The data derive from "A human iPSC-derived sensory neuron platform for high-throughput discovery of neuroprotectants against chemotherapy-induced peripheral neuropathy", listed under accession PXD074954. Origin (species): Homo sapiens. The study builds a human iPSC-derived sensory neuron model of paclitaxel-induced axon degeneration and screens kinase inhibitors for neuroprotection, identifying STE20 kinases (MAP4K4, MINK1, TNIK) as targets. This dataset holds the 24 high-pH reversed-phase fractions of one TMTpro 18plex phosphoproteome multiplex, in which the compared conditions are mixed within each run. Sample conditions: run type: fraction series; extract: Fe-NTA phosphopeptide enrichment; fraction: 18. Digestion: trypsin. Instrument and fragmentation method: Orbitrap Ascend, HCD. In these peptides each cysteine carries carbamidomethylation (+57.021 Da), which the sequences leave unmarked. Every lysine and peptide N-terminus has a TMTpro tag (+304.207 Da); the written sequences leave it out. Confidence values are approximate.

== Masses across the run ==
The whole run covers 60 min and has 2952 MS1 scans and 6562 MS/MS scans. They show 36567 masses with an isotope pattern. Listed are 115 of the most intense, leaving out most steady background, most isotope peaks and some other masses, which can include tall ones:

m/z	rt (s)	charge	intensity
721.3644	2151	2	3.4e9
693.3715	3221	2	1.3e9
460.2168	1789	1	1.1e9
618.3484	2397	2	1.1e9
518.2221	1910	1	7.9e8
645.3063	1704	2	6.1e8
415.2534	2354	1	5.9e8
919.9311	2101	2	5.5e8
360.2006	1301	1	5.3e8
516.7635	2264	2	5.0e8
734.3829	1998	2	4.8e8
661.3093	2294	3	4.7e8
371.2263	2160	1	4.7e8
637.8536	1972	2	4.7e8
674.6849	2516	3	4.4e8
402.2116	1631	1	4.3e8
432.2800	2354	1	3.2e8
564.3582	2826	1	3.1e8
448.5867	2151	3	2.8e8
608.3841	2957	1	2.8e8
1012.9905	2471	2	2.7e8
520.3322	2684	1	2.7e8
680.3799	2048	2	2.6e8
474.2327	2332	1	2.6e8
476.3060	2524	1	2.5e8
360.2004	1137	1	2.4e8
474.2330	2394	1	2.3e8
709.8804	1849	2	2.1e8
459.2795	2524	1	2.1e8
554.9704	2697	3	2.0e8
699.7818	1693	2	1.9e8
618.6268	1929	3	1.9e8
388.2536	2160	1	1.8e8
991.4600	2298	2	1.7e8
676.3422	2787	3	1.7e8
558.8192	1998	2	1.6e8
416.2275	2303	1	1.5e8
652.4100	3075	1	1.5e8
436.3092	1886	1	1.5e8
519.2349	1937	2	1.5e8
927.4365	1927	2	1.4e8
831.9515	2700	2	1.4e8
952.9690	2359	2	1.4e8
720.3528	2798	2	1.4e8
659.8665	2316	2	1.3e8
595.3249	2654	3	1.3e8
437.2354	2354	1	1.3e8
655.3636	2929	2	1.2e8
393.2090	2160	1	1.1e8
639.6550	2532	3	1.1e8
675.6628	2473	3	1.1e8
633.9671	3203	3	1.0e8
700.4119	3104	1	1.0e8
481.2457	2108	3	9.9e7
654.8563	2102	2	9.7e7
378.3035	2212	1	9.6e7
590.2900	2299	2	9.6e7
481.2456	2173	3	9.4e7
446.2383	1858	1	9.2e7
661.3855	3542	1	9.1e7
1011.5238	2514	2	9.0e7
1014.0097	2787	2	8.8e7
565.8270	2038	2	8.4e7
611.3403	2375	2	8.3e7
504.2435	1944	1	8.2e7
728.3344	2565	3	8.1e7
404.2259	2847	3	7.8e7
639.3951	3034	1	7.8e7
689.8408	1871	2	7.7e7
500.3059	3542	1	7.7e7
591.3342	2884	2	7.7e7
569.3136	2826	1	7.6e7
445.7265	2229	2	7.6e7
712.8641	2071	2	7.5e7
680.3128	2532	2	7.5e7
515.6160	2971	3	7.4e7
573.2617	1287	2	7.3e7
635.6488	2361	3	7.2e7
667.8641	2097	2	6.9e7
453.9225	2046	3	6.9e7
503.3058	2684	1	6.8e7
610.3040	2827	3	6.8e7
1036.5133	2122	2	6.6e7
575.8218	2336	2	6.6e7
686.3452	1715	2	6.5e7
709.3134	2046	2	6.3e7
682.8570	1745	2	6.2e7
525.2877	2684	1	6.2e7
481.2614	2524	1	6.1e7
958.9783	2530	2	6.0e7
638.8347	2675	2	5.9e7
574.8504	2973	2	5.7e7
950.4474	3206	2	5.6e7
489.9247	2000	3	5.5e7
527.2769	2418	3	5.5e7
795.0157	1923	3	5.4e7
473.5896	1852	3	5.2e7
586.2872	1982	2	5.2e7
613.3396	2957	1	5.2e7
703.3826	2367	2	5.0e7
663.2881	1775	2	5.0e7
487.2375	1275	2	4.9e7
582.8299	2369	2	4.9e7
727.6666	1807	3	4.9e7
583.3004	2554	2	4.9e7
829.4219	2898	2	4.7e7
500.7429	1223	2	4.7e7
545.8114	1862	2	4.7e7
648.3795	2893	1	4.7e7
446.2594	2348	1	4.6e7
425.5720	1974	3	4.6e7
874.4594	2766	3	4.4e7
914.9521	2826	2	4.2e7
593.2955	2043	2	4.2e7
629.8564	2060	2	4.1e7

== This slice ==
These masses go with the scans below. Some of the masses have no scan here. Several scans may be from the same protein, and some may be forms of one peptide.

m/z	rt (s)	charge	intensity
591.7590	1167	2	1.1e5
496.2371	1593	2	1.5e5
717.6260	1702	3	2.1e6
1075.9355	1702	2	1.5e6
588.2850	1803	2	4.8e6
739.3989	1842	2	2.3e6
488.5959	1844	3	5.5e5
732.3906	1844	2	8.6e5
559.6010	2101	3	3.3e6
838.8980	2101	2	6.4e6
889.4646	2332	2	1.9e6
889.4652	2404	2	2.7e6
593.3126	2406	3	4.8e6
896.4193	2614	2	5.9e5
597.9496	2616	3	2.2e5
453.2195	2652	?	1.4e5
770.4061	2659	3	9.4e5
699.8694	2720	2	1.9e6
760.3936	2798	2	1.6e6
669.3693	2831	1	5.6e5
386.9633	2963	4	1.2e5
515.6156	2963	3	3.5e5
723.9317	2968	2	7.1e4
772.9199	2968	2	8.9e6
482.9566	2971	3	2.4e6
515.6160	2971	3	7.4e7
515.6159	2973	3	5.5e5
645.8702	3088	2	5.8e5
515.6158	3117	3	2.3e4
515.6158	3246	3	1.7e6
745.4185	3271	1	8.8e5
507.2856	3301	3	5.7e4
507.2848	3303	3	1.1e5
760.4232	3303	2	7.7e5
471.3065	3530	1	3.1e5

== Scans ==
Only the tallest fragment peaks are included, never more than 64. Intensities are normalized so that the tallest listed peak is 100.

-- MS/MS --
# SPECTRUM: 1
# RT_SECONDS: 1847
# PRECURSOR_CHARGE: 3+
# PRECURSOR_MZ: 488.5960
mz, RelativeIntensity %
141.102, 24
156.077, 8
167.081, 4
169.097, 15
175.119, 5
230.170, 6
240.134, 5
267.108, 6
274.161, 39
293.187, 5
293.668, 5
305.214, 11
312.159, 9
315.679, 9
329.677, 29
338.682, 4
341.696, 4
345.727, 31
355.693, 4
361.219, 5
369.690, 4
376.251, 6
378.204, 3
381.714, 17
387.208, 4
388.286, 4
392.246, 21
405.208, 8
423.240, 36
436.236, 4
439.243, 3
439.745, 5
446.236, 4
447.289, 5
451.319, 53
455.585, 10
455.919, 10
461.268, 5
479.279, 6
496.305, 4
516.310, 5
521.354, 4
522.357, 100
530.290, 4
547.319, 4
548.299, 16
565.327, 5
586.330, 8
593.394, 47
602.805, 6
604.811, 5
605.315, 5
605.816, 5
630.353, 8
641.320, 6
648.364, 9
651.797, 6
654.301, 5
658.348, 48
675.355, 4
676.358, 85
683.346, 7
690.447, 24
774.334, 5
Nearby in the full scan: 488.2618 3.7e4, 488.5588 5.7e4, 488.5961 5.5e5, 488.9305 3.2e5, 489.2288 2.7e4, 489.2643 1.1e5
Matched peaks:
451.319: y1 +K
522.357: y2 +A
593.394: y3 +A
690.447: y4 +P
345.727: y4^2
392.246: b1 +S
479.279: b2 +S
774.334: b4 +S(+79.97)Q
461.268: b2-H2O
548.299: b3-H3PO4
676.358: b4-H3PO4
141.102: internal PA-CO
169.097: internal PA
240.134: internal PAA
305.214: whole tag
Call: SSS(+79.97)QPAAK
Certainty: 90%
Alternatives: SS(+79.97)SQPAAK (confidence 5%)
The fragments leave the site open.
From: Metastasis-associated protein MTA2 (MTA2, O94776)

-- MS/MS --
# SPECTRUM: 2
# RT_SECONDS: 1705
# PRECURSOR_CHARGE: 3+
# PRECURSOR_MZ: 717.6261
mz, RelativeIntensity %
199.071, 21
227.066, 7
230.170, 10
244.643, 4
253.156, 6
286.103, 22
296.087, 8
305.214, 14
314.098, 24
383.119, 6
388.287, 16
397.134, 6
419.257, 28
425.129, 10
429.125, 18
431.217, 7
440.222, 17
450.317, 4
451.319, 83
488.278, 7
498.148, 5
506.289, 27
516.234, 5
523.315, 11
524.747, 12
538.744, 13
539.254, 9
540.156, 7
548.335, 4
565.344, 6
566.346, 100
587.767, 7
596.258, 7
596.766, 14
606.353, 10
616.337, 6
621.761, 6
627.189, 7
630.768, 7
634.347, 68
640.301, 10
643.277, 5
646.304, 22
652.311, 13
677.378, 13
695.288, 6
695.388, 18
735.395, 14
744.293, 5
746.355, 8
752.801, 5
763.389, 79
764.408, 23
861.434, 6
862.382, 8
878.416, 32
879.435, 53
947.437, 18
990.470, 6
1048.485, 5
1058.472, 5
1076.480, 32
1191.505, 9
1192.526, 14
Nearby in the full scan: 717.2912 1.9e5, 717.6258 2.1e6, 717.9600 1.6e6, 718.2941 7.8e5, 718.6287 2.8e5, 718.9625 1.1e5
Matched peaks:
451.319: y1 +K
566.346: y2 +D
695.388: y3 +E
862.382: y4 +S(+79.97)
419.257: b1 +N
506.289: b2 +S
634.347: b3 +Q
763.389: b4 +E
878.416: b5 +D
548.335: y2-H2O
677.378: y3-H2O
764.408: y4-H3PO4
879.435: y5-H3PO4
440.222: y5-H3PO4^2
488.278: b2-H2O
616.337: b3-H2O
947.437: b6-H3PO4
1076.480: b7-H3PO4
1191.505: b8-H3PO4
606.353: a3
735.395: a4
305.214: whole tag
Call: NSQEDS(+79.97)EDS(+79.97)EDK
Certainty: 99%
Alternatives: none in contention
From: Nuclear ubiquitous casein and cyclin-dependent kinase substrate 1 (NUCKS1, Q9H1E3)

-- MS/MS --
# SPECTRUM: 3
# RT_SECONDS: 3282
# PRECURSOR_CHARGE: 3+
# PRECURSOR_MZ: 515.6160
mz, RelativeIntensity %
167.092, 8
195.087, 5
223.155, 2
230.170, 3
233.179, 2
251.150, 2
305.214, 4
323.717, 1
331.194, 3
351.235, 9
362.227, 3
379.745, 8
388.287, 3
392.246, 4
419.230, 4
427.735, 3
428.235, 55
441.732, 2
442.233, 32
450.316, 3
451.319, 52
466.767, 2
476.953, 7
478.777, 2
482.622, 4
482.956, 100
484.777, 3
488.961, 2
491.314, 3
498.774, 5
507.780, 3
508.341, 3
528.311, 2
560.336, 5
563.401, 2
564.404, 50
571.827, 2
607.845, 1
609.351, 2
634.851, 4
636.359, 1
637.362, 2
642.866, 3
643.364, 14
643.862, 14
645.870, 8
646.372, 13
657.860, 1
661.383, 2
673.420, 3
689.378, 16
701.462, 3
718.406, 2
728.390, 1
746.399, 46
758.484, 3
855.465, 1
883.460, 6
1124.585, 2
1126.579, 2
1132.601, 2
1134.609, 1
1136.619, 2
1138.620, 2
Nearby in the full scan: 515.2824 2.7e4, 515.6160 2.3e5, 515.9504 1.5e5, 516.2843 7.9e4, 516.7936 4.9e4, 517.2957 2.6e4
Matched peaks:
451.319: y1 +K
564.404: y2 +L
701.462: y3 +H
351.235: y3^2
758.484: y4 +G
379.745: y4^2
392.246: b1 +S
491.314: b2 +V
478.777: y6-H3PO4^2
528.311: y7-H3PO4^2
560.336: b3-H3PO4
689.378: b4-H3PO4
746.399: b5-H3PO4
883.460: b6-H3PO4
442.233: b6-H3PO4^2
498.774: b7-H3PO4^2
482.956: p-H3PO4^3
167.092: internal GH-CO
195.087: internal GH
223.155: internal HL-CO
251.150: internal HL
305.214: whole tag
Call: SVS(+79.97)EGHLK
Certainty: 99%
Alternatives: none in contention
From: Glial fibrillary acidic protein (GFAP, P14136)

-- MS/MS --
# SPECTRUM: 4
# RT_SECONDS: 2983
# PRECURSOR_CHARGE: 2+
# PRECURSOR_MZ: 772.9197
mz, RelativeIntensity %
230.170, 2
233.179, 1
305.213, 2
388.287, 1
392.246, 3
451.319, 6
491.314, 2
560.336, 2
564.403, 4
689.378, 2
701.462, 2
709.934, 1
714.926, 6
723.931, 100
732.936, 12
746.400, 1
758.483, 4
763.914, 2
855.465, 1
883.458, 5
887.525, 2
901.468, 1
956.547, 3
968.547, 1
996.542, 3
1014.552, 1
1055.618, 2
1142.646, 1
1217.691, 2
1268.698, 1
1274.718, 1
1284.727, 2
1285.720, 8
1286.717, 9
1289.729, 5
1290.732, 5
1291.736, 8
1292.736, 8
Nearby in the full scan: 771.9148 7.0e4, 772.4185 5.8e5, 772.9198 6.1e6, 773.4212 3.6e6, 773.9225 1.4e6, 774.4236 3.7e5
Same neutral mass as scan 3, at another charge, but 5 min earlier. Recurring here: scan 3's b1, b2, y1, y2, y3 and y4.
Matched peaks:
451.319: y1 +K
564.403: y2 +L
701.462: y3 +H
758.483: y4 +G
887.525: y5 +E
392.246: b1 +S
491.314: b2 +V
956.547: y6-H3PO4
1055.618: y7-H3PO4
560.336: b3-H3PO4
689.378: b4-H3PO4
746.400: b5-H3PO4
883.458: b6-H3PO4
996.542: b7-H3PO4
723.931: p-H3PO4^2
763.914: p-H2O^2
305.213: whole tag
Call: SVS(+79.97)EGHLK
Certainty: 99%
Alternatives: none in contention
From: Glial fibrillary acidic protein (GFAP, P14136)

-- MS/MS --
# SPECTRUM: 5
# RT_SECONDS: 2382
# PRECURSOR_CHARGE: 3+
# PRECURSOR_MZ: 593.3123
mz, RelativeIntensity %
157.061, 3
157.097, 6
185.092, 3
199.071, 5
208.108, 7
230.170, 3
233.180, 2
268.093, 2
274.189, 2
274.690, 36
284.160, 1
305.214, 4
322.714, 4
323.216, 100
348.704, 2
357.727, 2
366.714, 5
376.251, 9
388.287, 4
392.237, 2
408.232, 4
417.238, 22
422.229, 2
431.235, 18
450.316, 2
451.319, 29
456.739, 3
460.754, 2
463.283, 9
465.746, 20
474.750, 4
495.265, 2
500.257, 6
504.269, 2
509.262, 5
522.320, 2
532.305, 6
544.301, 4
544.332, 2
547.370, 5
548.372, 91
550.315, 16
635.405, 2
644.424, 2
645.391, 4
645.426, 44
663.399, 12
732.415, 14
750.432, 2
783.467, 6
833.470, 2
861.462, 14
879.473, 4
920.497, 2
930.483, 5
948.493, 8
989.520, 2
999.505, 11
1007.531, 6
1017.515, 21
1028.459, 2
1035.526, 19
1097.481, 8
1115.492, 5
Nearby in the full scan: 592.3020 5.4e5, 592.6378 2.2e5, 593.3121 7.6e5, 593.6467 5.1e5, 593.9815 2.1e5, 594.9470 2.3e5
Matched peaks:
451.319: y1 +K
548.372: y2 +P
274.690: y2^2
645.426: y3 +P
323.216: y3^2
376.251: b1 +A
463.283: b2 +S
550.315: b3 +S
663.399: b4 +L
357.727: y4-H2O^2
532.305: b3-H2O
645.391: b4-H2O
732.415: b5-H3PO4
861.462: b6-H3PO4
948.493: b7-H3PO4
1028.459: b7-H2O
1035.526: b8-H3PO4
1115.492: b8-H2O
522.320: a3
635.405: a4
157.097: internal SP-CO
185.092: internal SP
305.214: whole tag
Call: ASSLS(+79.97)ESSPPK
Certainty: 75%
Alternatives: ASSLSESS(+79.97)PPK (confidence 10%); ASSLSES(+79.97)SPPK (confidence 10%)
The fragments leave the site open.
From: LIM domain and actin-binding protein 1 (LIMA1, Q9UHB6)

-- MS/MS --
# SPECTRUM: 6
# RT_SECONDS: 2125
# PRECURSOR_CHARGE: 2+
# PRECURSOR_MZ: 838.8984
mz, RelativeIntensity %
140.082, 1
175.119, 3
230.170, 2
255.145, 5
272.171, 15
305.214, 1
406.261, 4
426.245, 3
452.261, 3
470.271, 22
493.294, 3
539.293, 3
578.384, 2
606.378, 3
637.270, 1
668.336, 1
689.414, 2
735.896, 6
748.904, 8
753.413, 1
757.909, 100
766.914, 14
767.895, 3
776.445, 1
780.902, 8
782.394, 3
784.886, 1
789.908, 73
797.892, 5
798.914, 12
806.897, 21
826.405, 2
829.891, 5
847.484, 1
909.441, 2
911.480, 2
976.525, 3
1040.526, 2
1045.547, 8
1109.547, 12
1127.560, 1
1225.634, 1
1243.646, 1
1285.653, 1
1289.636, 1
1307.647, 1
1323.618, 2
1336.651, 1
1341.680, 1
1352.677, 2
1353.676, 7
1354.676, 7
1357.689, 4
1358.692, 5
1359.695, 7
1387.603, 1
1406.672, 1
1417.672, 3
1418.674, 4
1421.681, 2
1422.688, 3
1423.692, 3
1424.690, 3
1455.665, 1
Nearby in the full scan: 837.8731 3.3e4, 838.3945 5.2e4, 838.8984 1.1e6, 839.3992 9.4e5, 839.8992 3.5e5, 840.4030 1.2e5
Matched peaks:
175.119: y1 +R
272.171: y2 +P
470.271: y4 +PT
637.270: y5 +S(+79.97)
406.261: b1 +T
493.294: b2 +S
606.378: b3 +L
753.413: b4 +M(+15.99)
911.480: b6 +SA
1040.526: b7 +E
255.145: y2-NH3
452.261: y4-H2O
539.293: y5-H3PO4
668.336: y6-H3PO4
826.405: y8-H3PO4
689.414: b4-CH4SO
776.445: b5-CH4SO
847.484: b6-CH4SO
976.525: b7-CH4SO
1109.547: b8-H3PO4
1307.647: b10-H3PO4
1387.603: b10-H2O
578.384: a3
789.908: p-H3PO4^2
806.897: p-CH4SO^2
829.891: p-H2O^2
305.214: whole tag
Call: TSLM(+15.99)SAES(+79.97)PTPR
Certainty: 95%
Alternatives: TSLM(+15.99)SAESPT(+79.97)PR (confidence 5%)
The fragments leave the site open.
From: Presenilin-2 (PSEN2, P49810)

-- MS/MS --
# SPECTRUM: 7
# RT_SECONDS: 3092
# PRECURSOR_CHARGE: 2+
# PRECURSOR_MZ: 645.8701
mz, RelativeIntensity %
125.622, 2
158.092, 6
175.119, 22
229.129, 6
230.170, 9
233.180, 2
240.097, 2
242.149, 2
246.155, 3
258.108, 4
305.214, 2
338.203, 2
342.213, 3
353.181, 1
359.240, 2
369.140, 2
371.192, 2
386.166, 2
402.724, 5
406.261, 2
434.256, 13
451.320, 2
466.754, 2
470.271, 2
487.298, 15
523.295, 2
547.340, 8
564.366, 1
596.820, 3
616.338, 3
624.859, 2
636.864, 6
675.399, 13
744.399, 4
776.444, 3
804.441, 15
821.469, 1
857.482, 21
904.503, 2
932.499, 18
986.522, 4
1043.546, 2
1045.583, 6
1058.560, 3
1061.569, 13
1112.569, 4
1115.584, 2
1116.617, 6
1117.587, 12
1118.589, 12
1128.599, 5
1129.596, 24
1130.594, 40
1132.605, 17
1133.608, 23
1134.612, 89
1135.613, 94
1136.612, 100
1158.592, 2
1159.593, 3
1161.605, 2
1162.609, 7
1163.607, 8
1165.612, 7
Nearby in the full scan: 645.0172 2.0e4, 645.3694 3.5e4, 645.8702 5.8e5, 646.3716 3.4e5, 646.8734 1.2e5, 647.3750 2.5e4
Matched peaks:
175.119: y1 +R
246.155: y2 +A
359.240: y3 +L
487.298: y4 +Q
616.338: y5 +E
744.399: y6 +Q
857.482: y7 +L
434.256: b1 +E
547.340: b2 +L
675.399: b3 +Q
804.441: b4 +E
932.499: b5 +Q
1045.583: b6 +L
1116.617: b7 +A
158.092: y1-NH3
229.129: y2-NH3
342.213: y3-NH3
470.271: y4-NH3
406.261: a1
776.444: a4
904.503: a5
636.864: p-H2O^2
353.181: internal LQE-H2O
371.192: internal LQE
386.166: internal QEQ
305.214: whole tag
Call: ELQEQLAR
Certainty: 99%
Alternatives: none in contention
From: Glial fibrillary acidic protein (GFAP, P14136)

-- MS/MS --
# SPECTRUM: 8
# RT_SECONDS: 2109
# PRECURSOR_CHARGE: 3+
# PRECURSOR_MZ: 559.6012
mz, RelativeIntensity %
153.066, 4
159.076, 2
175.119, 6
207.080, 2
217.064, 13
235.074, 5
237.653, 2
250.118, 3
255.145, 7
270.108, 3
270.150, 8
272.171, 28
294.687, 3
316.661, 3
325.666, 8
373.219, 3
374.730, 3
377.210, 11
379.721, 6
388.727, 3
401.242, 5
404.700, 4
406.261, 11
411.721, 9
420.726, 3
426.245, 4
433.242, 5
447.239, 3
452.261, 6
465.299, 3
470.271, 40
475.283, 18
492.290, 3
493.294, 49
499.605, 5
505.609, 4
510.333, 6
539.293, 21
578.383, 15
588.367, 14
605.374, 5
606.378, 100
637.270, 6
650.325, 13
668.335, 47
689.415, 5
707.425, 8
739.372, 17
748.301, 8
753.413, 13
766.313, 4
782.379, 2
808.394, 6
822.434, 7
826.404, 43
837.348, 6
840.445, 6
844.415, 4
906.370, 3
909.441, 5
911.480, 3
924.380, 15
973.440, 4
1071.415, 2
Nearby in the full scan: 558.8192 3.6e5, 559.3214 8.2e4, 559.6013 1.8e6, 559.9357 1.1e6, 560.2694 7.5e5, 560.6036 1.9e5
The same neutral mass as scan 6, in a different charge state and at about the same time. The peaks in common include that scan's b2, b3, b4, b6, y1, y2, y4 and y5.
Matched peaks:
175.119: y1 +R
272.171: y2 +P
373.219: y3 +T
470.271: y4 +P
637.270: y5 +S(+79.97)
766.313: y6 +E
837.348: y7 +A
924.380: y8 +S
1071.415: y9 +M(+15.99)
406.261: b1 +T
493.294: b2 +S
606.378: b3 +L
753.413: b4 +M(+15.99)
840.445: b5 +S
911.480: b6 +A
255.145: y2-NH3
452.261: y4-H2O
539.293: y5-H3PO4
270.150: y5-H3PO4^2
668.335: y6-H3PO4
748.301: y6-H2O
739.372: y7-H3PO4
826.404: y8-H3PO4
906.370: y8-H2O
973.440: y9-H3PO4
475.283: b2-H2O
588.367: b3-H2O
689.415: b4-CH4SO
822.434: b5-H2O
465.299: a2
578.383: a3
159.076: internal SA
207.080: internal M(+15.99)S-CO
217.064: internal M(+15.99)S-H2O
235.074: internal M(+15.99)S
Call: TSLM(+15.99)SAES(+79.97)PTPR
Certainty: 99%
Alternatives: none in contention
From: Presenilin-2 (PSEN2, P49810)

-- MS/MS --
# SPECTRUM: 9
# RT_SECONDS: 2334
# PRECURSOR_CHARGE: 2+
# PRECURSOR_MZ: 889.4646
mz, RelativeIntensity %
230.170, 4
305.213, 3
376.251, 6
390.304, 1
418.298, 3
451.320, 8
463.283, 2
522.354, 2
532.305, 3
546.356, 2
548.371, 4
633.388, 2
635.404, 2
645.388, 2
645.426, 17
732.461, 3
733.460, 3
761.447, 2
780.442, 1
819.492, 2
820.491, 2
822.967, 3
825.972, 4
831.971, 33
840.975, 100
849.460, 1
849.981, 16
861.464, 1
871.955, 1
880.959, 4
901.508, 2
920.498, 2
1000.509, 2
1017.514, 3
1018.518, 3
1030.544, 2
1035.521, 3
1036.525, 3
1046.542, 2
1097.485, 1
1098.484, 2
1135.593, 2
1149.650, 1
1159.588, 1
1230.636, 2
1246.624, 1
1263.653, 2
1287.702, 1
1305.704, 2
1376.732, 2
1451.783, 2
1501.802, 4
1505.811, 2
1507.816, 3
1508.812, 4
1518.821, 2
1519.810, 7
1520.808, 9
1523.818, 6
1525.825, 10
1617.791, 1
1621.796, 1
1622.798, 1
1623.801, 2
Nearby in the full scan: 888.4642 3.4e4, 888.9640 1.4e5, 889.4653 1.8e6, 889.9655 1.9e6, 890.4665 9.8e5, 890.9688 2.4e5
Matched peaks:
451.320: y1 +K
548.371: y2 +P
645.426: y3 +P
732.461: y4 +S
819.492: y5 +S
376.251: b1 +A
463.283: b2 +S
532.305: b3-H3PO4
645.388: b4-H3PO4
861.464: b6-H3PO4
1035.521: b8-H3PO4
880.959: p-NH3^2
305.213: whole tag
820.491: y5 M+1
1036.525: b8-H3PO4 M+1
Call: ASS(+79.97)LSESSPPK
Certainty: 75%
Alternatives: ASSLS(+79.97)ESSPPK (confidence 25%)
The fragments leave the site open.
From: LIM domain and actin-binding protein 1 (LIMA1, Q9UHB6)

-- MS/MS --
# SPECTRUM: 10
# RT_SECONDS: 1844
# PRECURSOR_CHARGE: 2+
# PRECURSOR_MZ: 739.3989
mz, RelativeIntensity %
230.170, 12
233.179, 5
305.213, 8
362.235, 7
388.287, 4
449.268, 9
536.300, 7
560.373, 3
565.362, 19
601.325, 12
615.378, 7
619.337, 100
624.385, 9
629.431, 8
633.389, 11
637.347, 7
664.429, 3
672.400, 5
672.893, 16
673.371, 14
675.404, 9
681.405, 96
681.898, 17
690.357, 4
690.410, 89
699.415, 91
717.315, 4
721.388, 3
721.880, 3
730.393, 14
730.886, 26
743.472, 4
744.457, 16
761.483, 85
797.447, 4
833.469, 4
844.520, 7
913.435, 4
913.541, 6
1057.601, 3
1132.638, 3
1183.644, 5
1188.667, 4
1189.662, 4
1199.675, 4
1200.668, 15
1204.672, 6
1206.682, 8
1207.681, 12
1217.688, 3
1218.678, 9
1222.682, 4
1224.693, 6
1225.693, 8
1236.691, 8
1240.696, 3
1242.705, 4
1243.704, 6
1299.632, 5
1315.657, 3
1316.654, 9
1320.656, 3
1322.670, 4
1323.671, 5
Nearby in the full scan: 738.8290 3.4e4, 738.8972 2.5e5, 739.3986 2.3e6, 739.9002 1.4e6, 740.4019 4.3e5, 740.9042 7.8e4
Matched peaks:
565.362: y2 +KN
664.429: y3 +V
761.483: y4 +P
362.235: b1 +G
449.268: b2 +S
536.300: b3 +S
717.315: b4 +T(+79.97)
913.435: b6 +PV
673.371: b7^2 +K
743.472: y4-H2O
744.457: y4-NH3
844.520: y5-H3PO4
619.337: b4-H3PO4
624.385: b7-H3PO4^2
690.410: p-H3PO4^2
730.393: p-H2O^2
730.886: p-NH3^2
629.431: internal PVK
305.213: whole tag
Call: GSST(+79.97)PVKN
Certainty: 99%
Alternatives: none in contention
From: Dynactin subunit 6 (DCTN6, O00399)

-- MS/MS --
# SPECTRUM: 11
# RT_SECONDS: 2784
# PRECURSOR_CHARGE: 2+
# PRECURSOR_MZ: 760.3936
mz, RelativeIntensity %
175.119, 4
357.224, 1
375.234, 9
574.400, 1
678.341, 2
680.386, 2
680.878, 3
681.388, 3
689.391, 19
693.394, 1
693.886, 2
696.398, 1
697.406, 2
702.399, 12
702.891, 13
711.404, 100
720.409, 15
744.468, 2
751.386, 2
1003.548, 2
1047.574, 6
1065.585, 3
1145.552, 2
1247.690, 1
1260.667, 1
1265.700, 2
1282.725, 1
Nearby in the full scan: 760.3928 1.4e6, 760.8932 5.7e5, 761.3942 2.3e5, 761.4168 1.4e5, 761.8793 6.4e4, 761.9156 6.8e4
Matched peaks:
175.119: y1 +R
375.234: y3 +LS
678.341: y6 +TSD
574.400: b2 +LR
1145.552: b7
357.224: y3-H2O
744.468: b4-H3PO4
1047.574: b7-H3PO4
1247.690: b9-H3PO4
711.404: p-H3PO4^2
751.386: p-H2O^2
Call: LRTS(+79.97)TSDLSR
Certainty: 65%
Alternatives: LRT(+79.97)STSDLSR (confidence 20%)
The fragments leave the site open.
From: Rho GTPase-activating protein 21 (ARHGAP21, Q5T5U3)

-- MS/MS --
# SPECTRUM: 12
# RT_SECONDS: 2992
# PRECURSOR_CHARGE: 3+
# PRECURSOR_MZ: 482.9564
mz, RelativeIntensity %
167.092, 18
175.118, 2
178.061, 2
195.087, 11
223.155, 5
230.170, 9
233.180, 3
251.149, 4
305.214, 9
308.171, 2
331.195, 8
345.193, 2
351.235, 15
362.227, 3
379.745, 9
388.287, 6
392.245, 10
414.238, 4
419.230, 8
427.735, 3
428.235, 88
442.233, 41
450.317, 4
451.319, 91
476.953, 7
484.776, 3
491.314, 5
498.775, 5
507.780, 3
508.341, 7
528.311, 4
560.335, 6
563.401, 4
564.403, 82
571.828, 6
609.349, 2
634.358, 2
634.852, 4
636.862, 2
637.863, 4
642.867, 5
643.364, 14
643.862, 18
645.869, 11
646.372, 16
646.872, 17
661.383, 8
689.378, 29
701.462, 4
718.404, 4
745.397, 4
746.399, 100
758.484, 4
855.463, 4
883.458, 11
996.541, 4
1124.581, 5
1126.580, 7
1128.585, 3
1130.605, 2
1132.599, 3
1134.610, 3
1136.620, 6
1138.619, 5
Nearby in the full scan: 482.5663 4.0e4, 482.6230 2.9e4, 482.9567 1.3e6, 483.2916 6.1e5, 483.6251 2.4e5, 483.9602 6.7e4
Compared with scan 4, this peptide measures about 97.98 Da lighter. Recurring here: that scan's b1, b2, y1, y2, y3 and y4.
Matched peaks:
451.319: y1 +K
564.403: y2 +L
701.462: y3 +H
351.235: y3^2
758.484: y4 +G
379.745: y4^2
528.311: y7^2 +VS(-18.01)E
392.245: b1 +S
491.314: b2 +V
560.335: b3 +S(-18.01)
689.378: b4 +E
746.399: b5 +G
883.458: b6 +H
442.233: b6^2
996.541: b7 +L
498.775: b7^2
661.383: a4
718.404: a5
855.463: a6
476.953: p-H2O^3
167.092: internal GH-CO
195.087: internal GH
223.155: internal HL-CO
251.149: internal HL
308.171: internal GHL
305.214: whole tag
Call: SVS(-18.01)EGHLK
Certainty: 85%
Alternatives: none in contention
From: Glial fibrillary acidic protein (GFAP, P14136)

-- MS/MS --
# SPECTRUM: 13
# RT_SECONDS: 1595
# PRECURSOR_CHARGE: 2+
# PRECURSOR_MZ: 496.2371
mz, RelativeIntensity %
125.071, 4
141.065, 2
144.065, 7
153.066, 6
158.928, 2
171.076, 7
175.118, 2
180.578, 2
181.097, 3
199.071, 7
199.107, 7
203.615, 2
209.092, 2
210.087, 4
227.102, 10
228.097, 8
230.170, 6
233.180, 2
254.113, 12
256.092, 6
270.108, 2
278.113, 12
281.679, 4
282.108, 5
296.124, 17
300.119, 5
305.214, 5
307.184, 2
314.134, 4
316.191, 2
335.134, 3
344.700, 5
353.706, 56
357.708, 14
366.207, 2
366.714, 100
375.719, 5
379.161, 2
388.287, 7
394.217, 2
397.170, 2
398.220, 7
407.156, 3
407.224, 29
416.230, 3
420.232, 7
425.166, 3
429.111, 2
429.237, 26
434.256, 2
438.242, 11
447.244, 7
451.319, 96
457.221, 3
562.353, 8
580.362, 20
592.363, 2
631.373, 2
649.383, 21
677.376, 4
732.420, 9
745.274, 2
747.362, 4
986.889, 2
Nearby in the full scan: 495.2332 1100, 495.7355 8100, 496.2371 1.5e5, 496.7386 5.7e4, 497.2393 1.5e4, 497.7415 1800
Matched peaks: nothing assigned
Call: unidentified

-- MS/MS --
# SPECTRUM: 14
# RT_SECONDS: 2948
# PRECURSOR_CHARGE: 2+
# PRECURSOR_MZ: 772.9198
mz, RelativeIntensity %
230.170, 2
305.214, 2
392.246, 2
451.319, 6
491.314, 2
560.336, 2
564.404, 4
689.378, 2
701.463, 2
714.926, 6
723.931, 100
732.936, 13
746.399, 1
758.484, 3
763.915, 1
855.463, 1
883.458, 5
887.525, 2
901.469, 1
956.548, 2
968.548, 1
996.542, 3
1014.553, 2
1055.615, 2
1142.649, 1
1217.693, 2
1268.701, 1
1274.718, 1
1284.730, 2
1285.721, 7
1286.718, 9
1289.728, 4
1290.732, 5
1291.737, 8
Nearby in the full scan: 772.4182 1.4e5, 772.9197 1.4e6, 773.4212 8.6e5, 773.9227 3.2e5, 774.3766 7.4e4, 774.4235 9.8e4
The same precursor as scan 4. The peaks in common include scan 4's b1, b2, y1, y2, y3, y4 and y5.
Matched peaks:
451.319: y1 +K
564.404: y2 +L
701.463: y3 +H
758.484: y4 +G
887.525: y5 +E
392.246: b1 +S
491.314: b2 +V
956.548: y6-H3PO4
1055.615: y7-H3PO4
560.336: b3-H3PO4
689.378: b4-H3PO4
746.399: b5-H3PO4
883.458: b6-H3PO4
996.542: b7-H3PO4
723.931: p-H3PO4^2
763.915: p-H2O^2
305.214: whole tag
Call: SVS(+79.97)EGHLK
Certainty: 99%
Alternatives: none in contention
From: Glial fibrillary acidic protein (GFAP, P14136)

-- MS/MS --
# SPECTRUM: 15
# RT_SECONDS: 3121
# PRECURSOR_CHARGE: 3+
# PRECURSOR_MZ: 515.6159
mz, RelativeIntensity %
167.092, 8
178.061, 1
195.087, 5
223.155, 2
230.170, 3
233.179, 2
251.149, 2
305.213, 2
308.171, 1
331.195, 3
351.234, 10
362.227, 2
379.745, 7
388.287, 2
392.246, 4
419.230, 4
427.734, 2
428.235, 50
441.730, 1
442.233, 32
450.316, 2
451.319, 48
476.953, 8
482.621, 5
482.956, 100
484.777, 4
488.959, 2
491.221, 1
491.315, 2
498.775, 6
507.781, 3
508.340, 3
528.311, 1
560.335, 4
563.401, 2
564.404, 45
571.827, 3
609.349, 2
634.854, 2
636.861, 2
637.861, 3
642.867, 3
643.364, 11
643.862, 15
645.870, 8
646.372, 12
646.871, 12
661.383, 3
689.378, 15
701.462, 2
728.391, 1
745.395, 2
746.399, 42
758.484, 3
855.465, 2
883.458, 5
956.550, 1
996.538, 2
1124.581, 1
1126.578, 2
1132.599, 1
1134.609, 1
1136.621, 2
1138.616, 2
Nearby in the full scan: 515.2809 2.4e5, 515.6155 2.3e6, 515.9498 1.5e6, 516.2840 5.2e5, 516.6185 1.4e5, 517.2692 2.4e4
Same precursor as scan 3, but 3 min earlier. Recurring here: scan 3's b1, b2, y1, y2, y3, y3^2, y4 and y4^2.
Matched peaks:
451.319: y1 +K
564.404: y2 +L
701.462: y3 +H
351.234: y3^2
758.484: y4 +G
379.745: y4^2
392.246: b1 +S
491.315: b2 +V
491.221: b6^2
956.550: y6-H3PO4
528.311: y7-H3PO4^2
560.335: b3-H3PO4
689.378: b4-H3PO4
746.399: b5-H3PO4
883.458: b6-H3PO4
442.233: b6-H3PO4^2
996.538: b7-H3PO4
498.775: b7-H3PO4^2
482.956: p-H3PO4^3
167.092: internal GH-CO
195.087: internal GH
223.155: internal HL-CO
251.149: internal HL
308.171: internal GHL
305.213: whole tag
Call: SVS(+79.97)EGHLK
Certainty: 99%
Alternatives: none in contention
From: Glial fibrillary acidic protein (GFAP, P14136)

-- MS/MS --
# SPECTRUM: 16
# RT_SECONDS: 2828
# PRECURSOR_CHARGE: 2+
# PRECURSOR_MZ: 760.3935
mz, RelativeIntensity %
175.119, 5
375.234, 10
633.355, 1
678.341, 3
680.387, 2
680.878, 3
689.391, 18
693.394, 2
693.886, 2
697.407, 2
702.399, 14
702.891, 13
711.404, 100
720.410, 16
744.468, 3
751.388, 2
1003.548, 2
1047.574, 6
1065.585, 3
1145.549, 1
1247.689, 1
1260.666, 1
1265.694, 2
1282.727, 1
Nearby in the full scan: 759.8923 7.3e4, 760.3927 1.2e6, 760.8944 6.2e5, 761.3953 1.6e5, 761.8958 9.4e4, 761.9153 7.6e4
Matched peaks:
175.119: y1 +R
375.234: y3 +LS
678.341: y6 +TSD
1145.549: b7
744.468: b4-H3PO4
1047.574: b7-H3PO4
1247.689: b9-H3PO4
711.404: p-H3PO4^2
751.388: p-H2O^2
Call: LRTS(+79.97)TSDLSR
Certainty: 65%
Alternatives: LRT(+79.97)STSDLSR (confidence 20%)
The fragments leave the site open.
From: Rho GTPase-activating protein 21 (ARHGAP21, Q5T5U3)

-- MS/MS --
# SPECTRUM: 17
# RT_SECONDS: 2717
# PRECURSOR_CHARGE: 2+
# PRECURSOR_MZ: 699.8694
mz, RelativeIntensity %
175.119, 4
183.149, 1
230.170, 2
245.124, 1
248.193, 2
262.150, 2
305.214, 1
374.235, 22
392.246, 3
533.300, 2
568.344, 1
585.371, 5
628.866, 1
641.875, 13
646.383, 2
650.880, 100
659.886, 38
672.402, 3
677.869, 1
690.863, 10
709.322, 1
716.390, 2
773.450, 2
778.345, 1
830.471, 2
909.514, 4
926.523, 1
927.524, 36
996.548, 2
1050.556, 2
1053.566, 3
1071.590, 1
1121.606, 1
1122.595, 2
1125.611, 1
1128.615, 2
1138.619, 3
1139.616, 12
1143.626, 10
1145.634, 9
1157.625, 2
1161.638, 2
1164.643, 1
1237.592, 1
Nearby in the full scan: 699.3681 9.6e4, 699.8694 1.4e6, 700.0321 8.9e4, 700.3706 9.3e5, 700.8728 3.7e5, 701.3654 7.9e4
Matched peaks:
175.119: y1 +R
262.150: y2 +S
585.371: y5 +PLL
672.402: y6 +S
773.450: y7 +T
830.471: y8 +G
927.524: y9 +P
245.124: y2-NH3
568.344: y5-NH3
909.514: y9-H2O
709.322: b4-H2O
716.390: b5-H3PO4
926.523: b7-H3PO4
650.880: p-H3PO4^2
690.863: p-H2O^2
305.214: whole tag
Call: S(+79.97)PGTSPLLSR
Certainty: 99%
Alternatives: none in contention
From: La-related protein 6 (LARP6, Q9BRS8)

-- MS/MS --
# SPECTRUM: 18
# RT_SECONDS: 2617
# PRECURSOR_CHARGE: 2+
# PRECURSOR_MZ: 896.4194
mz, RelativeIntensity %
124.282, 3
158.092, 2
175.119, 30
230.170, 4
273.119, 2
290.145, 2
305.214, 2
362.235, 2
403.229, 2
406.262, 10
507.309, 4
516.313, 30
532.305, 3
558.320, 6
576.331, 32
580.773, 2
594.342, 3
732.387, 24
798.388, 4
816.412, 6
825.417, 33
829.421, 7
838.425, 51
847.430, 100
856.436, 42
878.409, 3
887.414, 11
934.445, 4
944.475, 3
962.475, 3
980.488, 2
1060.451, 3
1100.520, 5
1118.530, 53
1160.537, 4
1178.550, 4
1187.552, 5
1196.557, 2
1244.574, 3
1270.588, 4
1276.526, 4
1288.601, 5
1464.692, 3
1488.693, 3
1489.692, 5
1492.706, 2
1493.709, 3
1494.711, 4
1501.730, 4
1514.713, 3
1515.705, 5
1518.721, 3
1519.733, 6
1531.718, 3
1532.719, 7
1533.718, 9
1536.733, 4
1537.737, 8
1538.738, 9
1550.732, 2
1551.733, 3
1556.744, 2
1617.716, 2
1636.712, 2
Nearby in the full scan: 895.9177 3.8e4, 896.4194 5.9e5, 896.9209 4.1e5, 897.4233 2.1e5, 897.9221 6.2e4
Matched peaks:
175.119: y1 +R
290.145: y2 +D
403.229: y3 +L
516.313: y4 +L
732.387: y6 +TD
934.445: y8 +SD
1118.530: y10 +PS
406.262: b1 +T
507.309: b2 +T
1060.451: b7
1276.526: b9 +TD
1617.716: b12 +LLD
158.092: y1-NH3
273.119: y2-NH3
1100.520: y10-H2O
1187.552: y11-H3PO4
1288.601: y12-H3PO4
576.331: b3-H3PO4
962.475: b7-H3PO4
1178.550: b9-H3PO4
1519.733: b12-H3PO4
887.414: p-H2O^2
305.214: whole tag
Call: TTS(+79.97)PSSDTDLLDR
Certainty: 95%
Alternatives: TTSPS(+79.97)SDTDLLDR (confidence 5%)
The fragments leave the site open.
From: PHD finger protein 12 (PHF12, Q96QT6)

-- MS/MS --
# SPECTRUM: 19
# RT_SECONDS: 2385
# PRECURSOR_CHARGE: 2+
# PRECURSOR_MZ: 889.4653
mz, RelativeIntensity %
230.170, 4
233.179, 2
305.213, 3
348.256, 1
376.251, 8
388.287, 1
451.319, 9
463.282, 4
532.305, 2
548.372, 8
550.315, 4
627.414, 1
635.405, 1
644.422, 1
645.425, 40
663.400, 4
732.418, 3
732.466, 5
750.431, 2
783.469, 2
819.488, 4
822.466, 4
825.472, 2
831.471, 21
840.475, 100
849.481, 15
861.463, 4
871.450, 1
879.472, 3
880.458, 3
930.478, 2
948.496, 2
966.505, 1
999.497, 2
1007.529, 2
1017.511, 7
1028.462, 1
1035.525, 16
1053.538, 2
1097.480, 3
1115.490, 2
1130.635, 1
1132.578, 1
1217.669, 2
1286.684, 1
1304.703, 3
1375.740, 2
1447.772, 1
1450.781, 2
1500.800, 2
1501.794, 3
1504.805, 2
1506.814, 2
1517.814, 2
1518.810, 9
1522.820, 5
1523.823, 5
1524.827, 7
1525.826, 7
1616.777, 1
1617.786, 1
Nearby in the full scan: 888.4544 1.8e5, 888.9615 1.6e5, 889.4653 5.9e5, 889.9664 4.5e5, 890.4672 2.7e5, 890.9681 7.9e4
Matched peaks:
451.319: y1 +K
548.372: y2 +P
645.425: y3 +P
376.251: b1 +A
463.282: b2 +S
550.315: b3 +S
663.400: b4 +L
750.431: b5 +S
879.472: b6 +E
966.505: b7 +S
627.414: y3-H2O
1130.635: y8-H3PO4
1217.669: y9-H3PO4
1304.703: y10-H3PO4
532.305: b3-H2O
732.418: b5-H2O
861.463: b6-H2O
948.496: b7-H2O
1035.525: b8-H3PO4
1115.490: b8-H2O
1132.578: b9-H3PO4
348.256: a1
635.405: a4
840.475: p-H3PO4^2
880.458: p-H2O^2
305.213: whole tag
Call: ASSLSESS(+79.97)PPK
Certainty: 50%
Alternatives: ASSLS(+79.97)ESSPPK (confidence 30%); ASSLSES(+79.97)SPPK (confidence 15%)
The fragments leave the site open.
From: LIM domain and actin-binding protein 1 (LIMA1, Q9UHB6)

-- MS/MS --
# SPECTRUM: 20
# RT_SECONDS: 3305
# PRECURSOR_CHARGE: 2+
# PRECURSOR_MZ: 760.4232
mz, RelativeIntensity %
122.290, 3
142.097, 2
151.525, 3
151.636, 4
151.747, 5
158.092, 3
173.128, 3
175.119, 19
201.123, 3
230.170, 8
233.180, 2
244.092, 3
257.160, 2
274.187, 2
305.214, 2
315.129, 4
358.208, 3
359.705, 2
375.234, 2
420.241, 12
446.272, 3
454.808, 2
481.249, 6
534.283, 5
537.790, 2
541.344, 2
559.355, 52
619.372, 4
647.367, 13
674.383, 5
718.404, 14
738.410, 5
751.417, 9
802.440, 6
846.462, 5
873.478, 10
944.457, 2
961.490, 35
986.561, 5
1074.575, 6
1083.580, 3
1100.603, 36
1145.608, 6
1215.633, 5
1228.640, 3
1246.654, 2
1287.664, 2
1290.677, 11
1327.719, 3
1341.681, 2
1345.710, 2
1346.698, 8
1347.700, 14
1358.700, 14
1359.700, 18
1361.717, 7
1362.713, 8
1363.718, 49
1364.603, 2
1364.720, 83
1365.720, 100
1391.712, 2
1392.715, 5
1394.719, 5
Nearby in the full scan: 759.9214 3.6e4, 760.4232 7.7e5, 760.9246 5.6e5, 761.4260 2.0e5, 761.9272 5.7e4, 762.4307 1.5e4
Matched peaks:
175.119: y1 +R
274.187: y2 +V
375.234: y3 +T
446.272: y4 +A
559.355: y5 +L
674.383: y6 +D
802.440: y7 +Q
873.478: y8 +A
986.561: y9 +L
1100.603: y10 +N
420.241: b1 +D
534.283: b2 +N
647.367: b3 +L
718.404: b4 +A
846.462: b5 +Q
961.490: b6 +D
1074.575: b7 +L
1145.608: b8 +A
1246.654: b9 +T
158.092: y1-NH3
257.160: y2-NH3
358.208: y3-NH3
541.344: y5-H2O
1083.580: y10-NH3
944.457: b6-NH3
1228.640: b9-H2O
1327.719: b10-H2O
619.372: a3
751.417: p-H2O^2
173.128: internal TV-CO
201.123: internal TV
244.092: internal QD
315.129: internal AQD
305.214: whole tag
Call: DNLAQDLATVR
Certainty: 99%
Alternatives: none in contention
From: Glial fibrillary acidic protein (GFAP, P14136)

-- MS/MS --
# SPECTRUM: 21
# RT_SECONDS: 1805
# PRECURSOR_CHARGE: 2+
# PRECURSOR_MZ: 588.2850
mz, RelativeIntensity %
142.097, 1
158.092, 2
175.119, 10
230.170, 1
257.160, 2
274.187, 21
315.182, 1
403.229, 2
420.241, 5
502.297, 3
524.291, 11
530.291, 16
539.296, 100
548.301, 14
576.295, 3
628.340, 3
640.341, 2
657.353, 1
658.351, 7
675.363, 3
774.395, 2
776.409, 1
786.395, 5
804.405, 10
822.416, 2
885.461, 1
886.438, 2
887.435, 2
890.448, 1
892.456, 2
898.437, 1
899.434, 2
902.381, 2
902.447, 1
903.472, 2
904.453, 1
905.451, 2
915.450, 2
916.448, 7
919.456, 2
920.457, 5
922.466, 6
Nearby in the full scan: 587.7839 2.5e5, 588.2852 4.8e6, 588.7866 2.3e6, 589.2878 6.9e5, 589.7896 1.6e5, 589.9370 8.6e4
Matched peaks:
175.119: y1 +R
274.187: y2 +V
403.229: y3 +E
502.297: y4 +V
420.241: b1 +D
902.381: b5
158.092: y1-NH3
257.160: y2-NH3
658.351: y6-H3PO4
576.295: b3-H3PO4
675.363: b4-H3PO4
804.405: b5-H3PO4
903.472: b6-H3PO4
539.296: p-H3PO4^2
Call: DSS(+79.97)VEVR
Certainty: 55%
Alternatives: DS(+79.97)SVEVR (confidence 45%)
The fragments leave the site open.
From: Eukaryotic translation initiation factor 3 subunit D (EIF3D, O15371)

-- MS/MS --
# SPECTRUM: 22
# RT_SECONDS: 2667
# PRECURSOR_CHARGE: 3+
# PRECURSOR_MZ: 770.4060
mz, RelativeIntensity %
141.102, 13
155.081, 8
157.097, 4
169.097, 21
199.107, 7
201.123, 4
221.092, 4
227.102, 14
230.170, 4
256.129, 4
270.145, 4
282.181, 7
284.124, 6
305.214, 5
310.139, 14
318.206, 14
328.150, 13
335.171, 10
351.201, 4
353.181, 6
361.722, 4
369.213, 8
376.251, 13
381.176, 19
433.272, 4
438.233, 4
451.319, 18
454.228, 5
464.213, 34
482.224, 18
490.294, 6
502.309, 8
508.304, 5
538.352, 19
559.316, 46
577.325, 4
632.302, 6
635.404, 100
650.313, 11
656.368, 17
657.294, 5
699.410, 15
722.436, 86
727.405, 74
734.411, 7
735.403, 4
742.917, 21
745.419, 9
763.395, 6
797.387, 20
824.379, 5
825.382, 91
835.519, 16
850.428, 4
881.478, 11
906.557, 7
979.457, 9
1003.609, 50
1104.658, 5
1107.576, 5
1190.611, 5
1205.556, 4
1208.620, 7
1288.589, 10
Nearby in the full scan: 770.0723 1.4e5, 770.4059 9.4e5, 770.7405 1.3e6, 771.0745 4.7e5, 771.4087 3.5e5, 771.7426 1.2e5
Matched peaks:
451.319: y1 +K
538.352: y2 +S
635.404: y3 +P
318.206: y3^2
722.436: y4 +S
361.722: y4^2
835.519: y5 +I
906.557: y6 +A
1003.609: y7 +P
502.309: y7^2
1104.658: y8 +T
742.917: y12^2
376.251: b1 +A
433.272: b2 +G
490.294: b3 +G
657.294: b4 +S(+79.97)
825.382: b6 +PA
979.457: b8 +PG
1205.556: b10 +PE
559.316: b4-H3PO4
656.368: b5-H3PO4
727.405: b6-H3PO4
881.478: b8-H3PO4
1107.576: b10-H3PO4
1208.620: b11-H3PO4
1288.589: b11-H2O
797.387: a6
141.102: internal PA-CO
155.081: internal PG
169.097: internal PA
199.107: internal TP
201.123: internal IS
227.102: internal PE
270.145: internal TPA
282.181: internal PAI
284.124: internal GPE
310.139: internal PET-H2O
328.150: internal PET
369.213: internal PAIS
381.176: internal PGPE
482.224: internal PGPET
305.214: whole tag
Call: AGGS(+79.97)PAPGPETPAISPSK
Certainty: 99%
Alternatives: none in contention
From: Deoxyuridine 5'-triphosphate nucleotidohydrolase, mitochondrial (DUT, P33316)

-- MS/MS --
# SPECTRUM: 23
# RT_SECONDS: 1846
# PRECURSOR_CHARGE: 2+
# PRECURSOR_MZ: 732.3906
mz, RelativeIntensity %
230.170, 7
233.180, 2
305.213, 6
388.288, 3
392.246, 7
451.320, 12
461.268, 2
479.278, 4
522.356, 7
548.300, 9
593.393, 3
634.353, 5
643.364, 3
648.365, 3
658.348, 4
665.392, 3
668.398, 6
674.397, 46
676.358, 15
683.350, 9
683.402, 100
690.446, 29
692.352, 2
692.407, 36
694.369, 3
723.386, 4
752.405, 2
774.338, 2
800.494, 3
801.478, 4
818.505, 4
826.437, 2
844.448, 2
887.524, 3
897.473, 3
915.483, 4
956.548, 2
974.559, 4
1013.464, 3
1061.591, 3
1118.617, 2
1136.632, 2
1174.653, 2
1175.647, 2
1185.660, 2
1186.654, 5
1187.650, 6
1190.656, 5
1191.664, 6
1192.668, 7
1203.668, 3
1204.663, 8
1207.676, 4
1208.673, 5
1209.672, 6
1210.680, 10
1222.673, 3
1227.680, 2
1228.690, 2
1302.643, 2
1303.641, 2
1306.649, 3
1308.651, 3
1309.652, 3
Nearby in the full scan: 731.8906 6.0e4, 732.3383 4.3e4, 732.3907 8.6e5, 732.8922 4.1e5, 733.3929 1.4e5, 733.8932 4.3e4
The same neutral mass as scan 1, in a different charge state and at about the same time. The peaks in common include scan 1's b1, b2, b4, y1, y2, y3 and y4.
Matched peaks:
451.320: y1 +K
522.356: y2 +A
593.393: y3 +A
690.446: y4 +P
818.505: y5 +Q
392.246: b1 +S
479.278: b2 +S
774.338: b4 +S(+79.97)Q
1013.464: b7 +PAA
801.478: y5-NH3
887.524: y6-H3PO4
974.559: y7-H3PO4
461.268: b2-H2O
548.300: b3-H3PO4
676.358: b4-H3PO4
844.448: b6-H3PO4
915.483: b7-H3PO4
683.402: p-H3PO4^2
723.386: p-H2O^2
305.213: whole tag
Call: SSS(+79.97)QPAAK
Certainty: 98%
Alternatives: none in contention
From: Metastasis-associated protein MTA2 (MTA2, O94776)

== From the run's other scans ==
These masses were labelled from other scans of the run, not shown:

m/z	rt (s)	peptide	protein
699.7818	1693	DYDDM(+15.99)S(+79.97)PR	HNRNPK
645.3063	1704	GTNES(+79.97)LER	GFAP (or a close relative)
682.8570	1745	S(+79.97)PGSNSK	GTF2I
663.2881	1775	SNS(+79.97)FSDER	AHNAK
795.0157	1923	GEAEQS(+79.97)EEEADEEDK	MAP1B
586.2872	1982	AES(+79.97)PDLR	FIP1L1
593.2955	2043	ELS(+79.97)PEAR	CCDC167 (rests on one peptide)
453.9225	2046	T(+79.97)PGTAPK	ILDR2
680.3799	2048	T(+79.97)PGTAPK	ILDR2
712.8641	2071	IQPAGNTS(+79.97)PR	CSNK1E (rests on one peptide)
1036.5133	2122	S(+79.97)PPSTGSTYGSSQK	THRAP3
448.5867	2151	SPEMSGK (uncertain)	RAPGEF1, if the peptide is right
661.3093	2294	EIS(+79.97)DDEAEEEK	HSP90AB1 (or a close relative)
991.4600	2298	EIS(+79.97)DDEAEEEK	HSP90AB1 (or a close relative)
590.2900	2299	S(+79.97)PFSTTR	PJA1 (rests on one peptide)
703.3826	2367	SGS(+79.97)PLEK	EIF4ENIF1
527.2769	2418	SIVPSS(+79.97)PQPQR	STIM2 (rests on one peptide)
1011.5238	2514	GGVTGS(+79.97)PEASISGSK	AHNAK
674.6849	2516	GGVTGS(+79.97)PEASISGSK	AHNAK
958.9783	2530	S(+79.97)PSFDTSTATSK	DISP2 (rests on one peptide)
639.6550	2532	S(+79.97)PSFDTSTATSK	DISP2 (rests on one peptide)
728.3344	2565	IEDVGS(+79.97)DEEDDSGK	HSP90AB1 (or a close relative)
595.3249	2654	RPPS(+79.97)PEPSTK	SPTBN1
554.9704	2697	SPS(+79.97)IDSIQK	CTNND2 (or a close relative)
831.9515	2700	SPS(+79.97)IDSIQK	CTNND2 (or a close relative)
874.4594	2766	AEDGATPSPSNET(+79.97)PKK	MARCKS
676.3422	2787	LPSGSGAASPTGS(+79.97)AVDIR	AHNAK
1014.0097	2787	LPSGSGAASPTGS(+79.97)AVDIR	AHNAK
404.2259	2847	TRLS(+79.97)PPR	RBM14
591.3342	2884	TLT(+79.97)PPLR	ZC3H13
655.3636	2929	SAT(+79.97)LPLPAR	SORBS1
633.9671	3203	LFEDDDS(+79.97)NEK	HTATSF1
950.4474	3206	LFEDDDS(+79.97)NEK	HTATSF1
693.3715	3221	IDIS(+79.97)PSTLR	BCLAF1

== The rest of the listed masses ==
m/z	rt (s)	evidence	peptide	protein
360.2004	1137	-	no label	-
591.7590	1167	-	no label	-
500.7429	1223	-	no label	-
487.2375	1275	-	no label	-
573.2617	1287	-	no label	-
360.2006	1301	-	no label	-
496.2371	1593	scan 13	no label	-
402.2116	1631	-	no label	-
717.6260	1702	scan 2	NSQEDS(+79.97)EDS(+79.97)EDK	NUCKS1
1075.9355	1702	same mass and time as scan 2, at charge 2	NSQEDS(+79.97)EDS(+79.97)EDK	NUCKS1
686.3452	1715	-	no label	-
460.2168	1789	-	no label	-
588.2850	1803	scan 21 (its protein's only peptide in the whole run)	DSS(+79.97)VEVR (site uncertain)	EIF3D (rests on one peptide)
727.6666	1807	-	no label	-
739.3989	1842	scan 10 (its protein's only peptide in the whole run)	GSST(+79.97)PVKN	DCTN6 (rests on one peptide)
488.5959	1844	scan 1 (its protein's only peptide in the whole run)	SSS(+79.97)QPAAK (site uncertain)	MTA2 (rests on one peptide)
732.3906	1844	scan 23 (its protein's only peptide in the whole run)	SSS(+79.97)QPAAK	MTA2 (rests on one peptide)
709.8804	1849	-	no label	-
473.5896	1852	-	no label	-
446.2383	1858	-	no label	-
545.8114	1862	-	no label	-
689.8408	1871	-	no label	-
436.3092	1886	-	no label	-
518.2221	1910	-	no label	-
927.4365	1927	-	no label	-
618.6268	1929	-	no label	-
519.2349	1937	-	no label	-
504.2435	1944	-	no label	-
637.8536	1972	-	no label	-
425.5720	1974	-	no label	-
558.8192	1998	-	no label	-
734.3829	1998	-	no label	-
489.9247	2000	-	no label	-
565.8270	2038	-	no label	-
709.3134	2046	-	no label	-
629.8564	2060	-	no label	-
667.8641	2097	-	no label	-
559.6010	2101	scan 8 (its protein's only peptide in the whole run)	TSLM(+15.99)SAES(+79.97)PTPR	PSEN2 (rests on one peptide)
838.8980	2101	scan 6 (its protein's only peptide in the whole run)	TSLM(+15.99)SAES(+79.97)PTPR (site uncertain)	PSEN2 (rests on one peptide)
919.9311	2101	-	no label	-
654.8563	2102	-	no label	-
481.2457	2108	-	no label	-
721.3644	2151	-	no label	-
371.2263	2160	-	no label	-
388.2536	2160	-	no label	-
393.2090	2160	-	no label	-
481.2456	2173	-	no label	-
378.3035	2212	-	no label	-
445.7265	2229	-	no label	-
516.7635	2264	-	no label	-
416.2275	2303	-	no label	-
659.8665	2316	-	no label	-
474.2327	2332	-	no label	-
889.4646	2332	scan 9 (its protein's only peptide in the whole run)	ASS(+79.97)LSESSPPK (site uncertain)	LIMA1 (rests on one peptide)
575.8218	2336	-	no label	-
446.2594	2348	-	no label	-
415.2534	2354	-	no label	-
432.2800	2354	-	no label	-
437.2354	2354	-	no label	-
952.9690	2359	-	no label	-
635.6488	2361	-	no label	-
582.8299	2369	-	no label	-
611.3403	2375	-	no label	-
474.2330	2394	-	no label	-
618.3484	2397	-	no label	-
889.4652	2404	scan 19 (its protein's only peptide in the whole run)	ASSLSESS(+79.97)PPK (site uncertain)	LIMA1 (rests on one peptide)
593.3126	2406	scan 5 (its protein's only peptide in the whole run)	ASSLS(+79.97)ESSPPK (site uncertain)	LIMA1 (rests on one peptide)
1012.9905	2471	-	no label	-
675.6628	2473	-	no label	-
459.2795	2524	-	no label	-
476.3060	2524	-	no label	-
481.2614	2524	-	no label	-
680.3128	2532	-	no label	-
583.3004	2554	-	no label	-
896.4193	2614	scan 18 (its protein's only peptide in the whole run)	TTS(+79.97)PSSDTDLLDR (site uncertain)	PHF12 (rests on one peptide)
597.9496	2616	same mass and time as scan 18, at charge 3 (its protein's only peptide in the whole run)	TTS(+79.97)PSSDTDLLDR (site uncertain)	PHF12 (rests on one peptide)
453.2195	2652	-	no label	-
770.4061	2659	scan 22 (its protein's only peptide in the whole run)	AGGS(+79.97)PAPGPETPAISPSK	DUT (rests on one peptide)
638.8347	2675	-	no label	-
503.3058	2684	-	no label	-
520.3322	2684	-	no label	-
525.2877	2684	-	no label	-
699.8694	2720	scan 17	S(+79.97)PGTSPLLSR	LARP6
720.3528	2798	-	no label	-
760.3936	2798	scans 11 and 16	LRTS(+79.97)TSDLSR (site uncertain)	ARHGAP21
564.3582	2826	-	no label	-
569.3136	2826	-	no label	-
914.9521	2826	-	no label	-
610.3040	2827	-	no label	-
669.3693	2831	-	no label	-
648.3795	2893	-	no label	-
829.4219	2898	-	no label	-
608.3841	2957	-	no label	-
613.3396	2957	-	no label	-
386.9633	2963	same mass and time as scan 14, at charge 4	SVS(+79.97)EGHLK	GFAP
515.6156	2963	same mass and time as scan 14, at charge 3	SVS(+79.97)EGHLK	GFAP
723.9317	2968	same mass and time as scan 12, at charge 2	SVS(-18.01)EGHLK	GFAP
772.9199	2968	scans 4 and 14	SVS(+79.97)EGHLK	GFAP
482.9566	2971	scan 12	SVS(-18.01)EGHLK	GFAP
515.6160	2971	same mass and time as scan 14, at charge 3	SVS(+79.97)EGHLK	GFAP
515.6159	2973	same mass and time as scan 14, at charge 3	SVS(+79.97)EGHLK	GFAP
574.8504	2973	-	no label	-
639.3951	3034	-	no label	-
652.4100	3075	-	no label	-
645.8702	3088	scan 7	ELQEQLAR	GFAP
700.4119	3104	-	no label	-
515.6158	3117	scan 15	SVS(+79.97)EGHLK	GFAP
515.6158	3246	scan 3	SVS(+79.97)EGHLK	GFAP
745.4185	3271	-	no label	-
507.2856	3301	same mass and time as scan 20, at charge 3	DNLAQDLATVR	GFAP
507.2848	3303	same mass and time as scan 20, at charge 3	DNLAQDLATVR	GFAP
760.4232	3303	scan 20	DNLAQDLATVR	GFAP
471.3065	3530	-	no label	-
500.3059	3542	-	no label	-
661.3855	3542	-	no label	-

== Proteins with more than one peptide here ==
- Scans 3, 4, 7, 12, 14, 15 and 20: 3 peptides of Glial fibrillary acidic protein (GFAP, P14136). These scans cover residues 142-152, 210-217 and 398-405 of its 432 residues.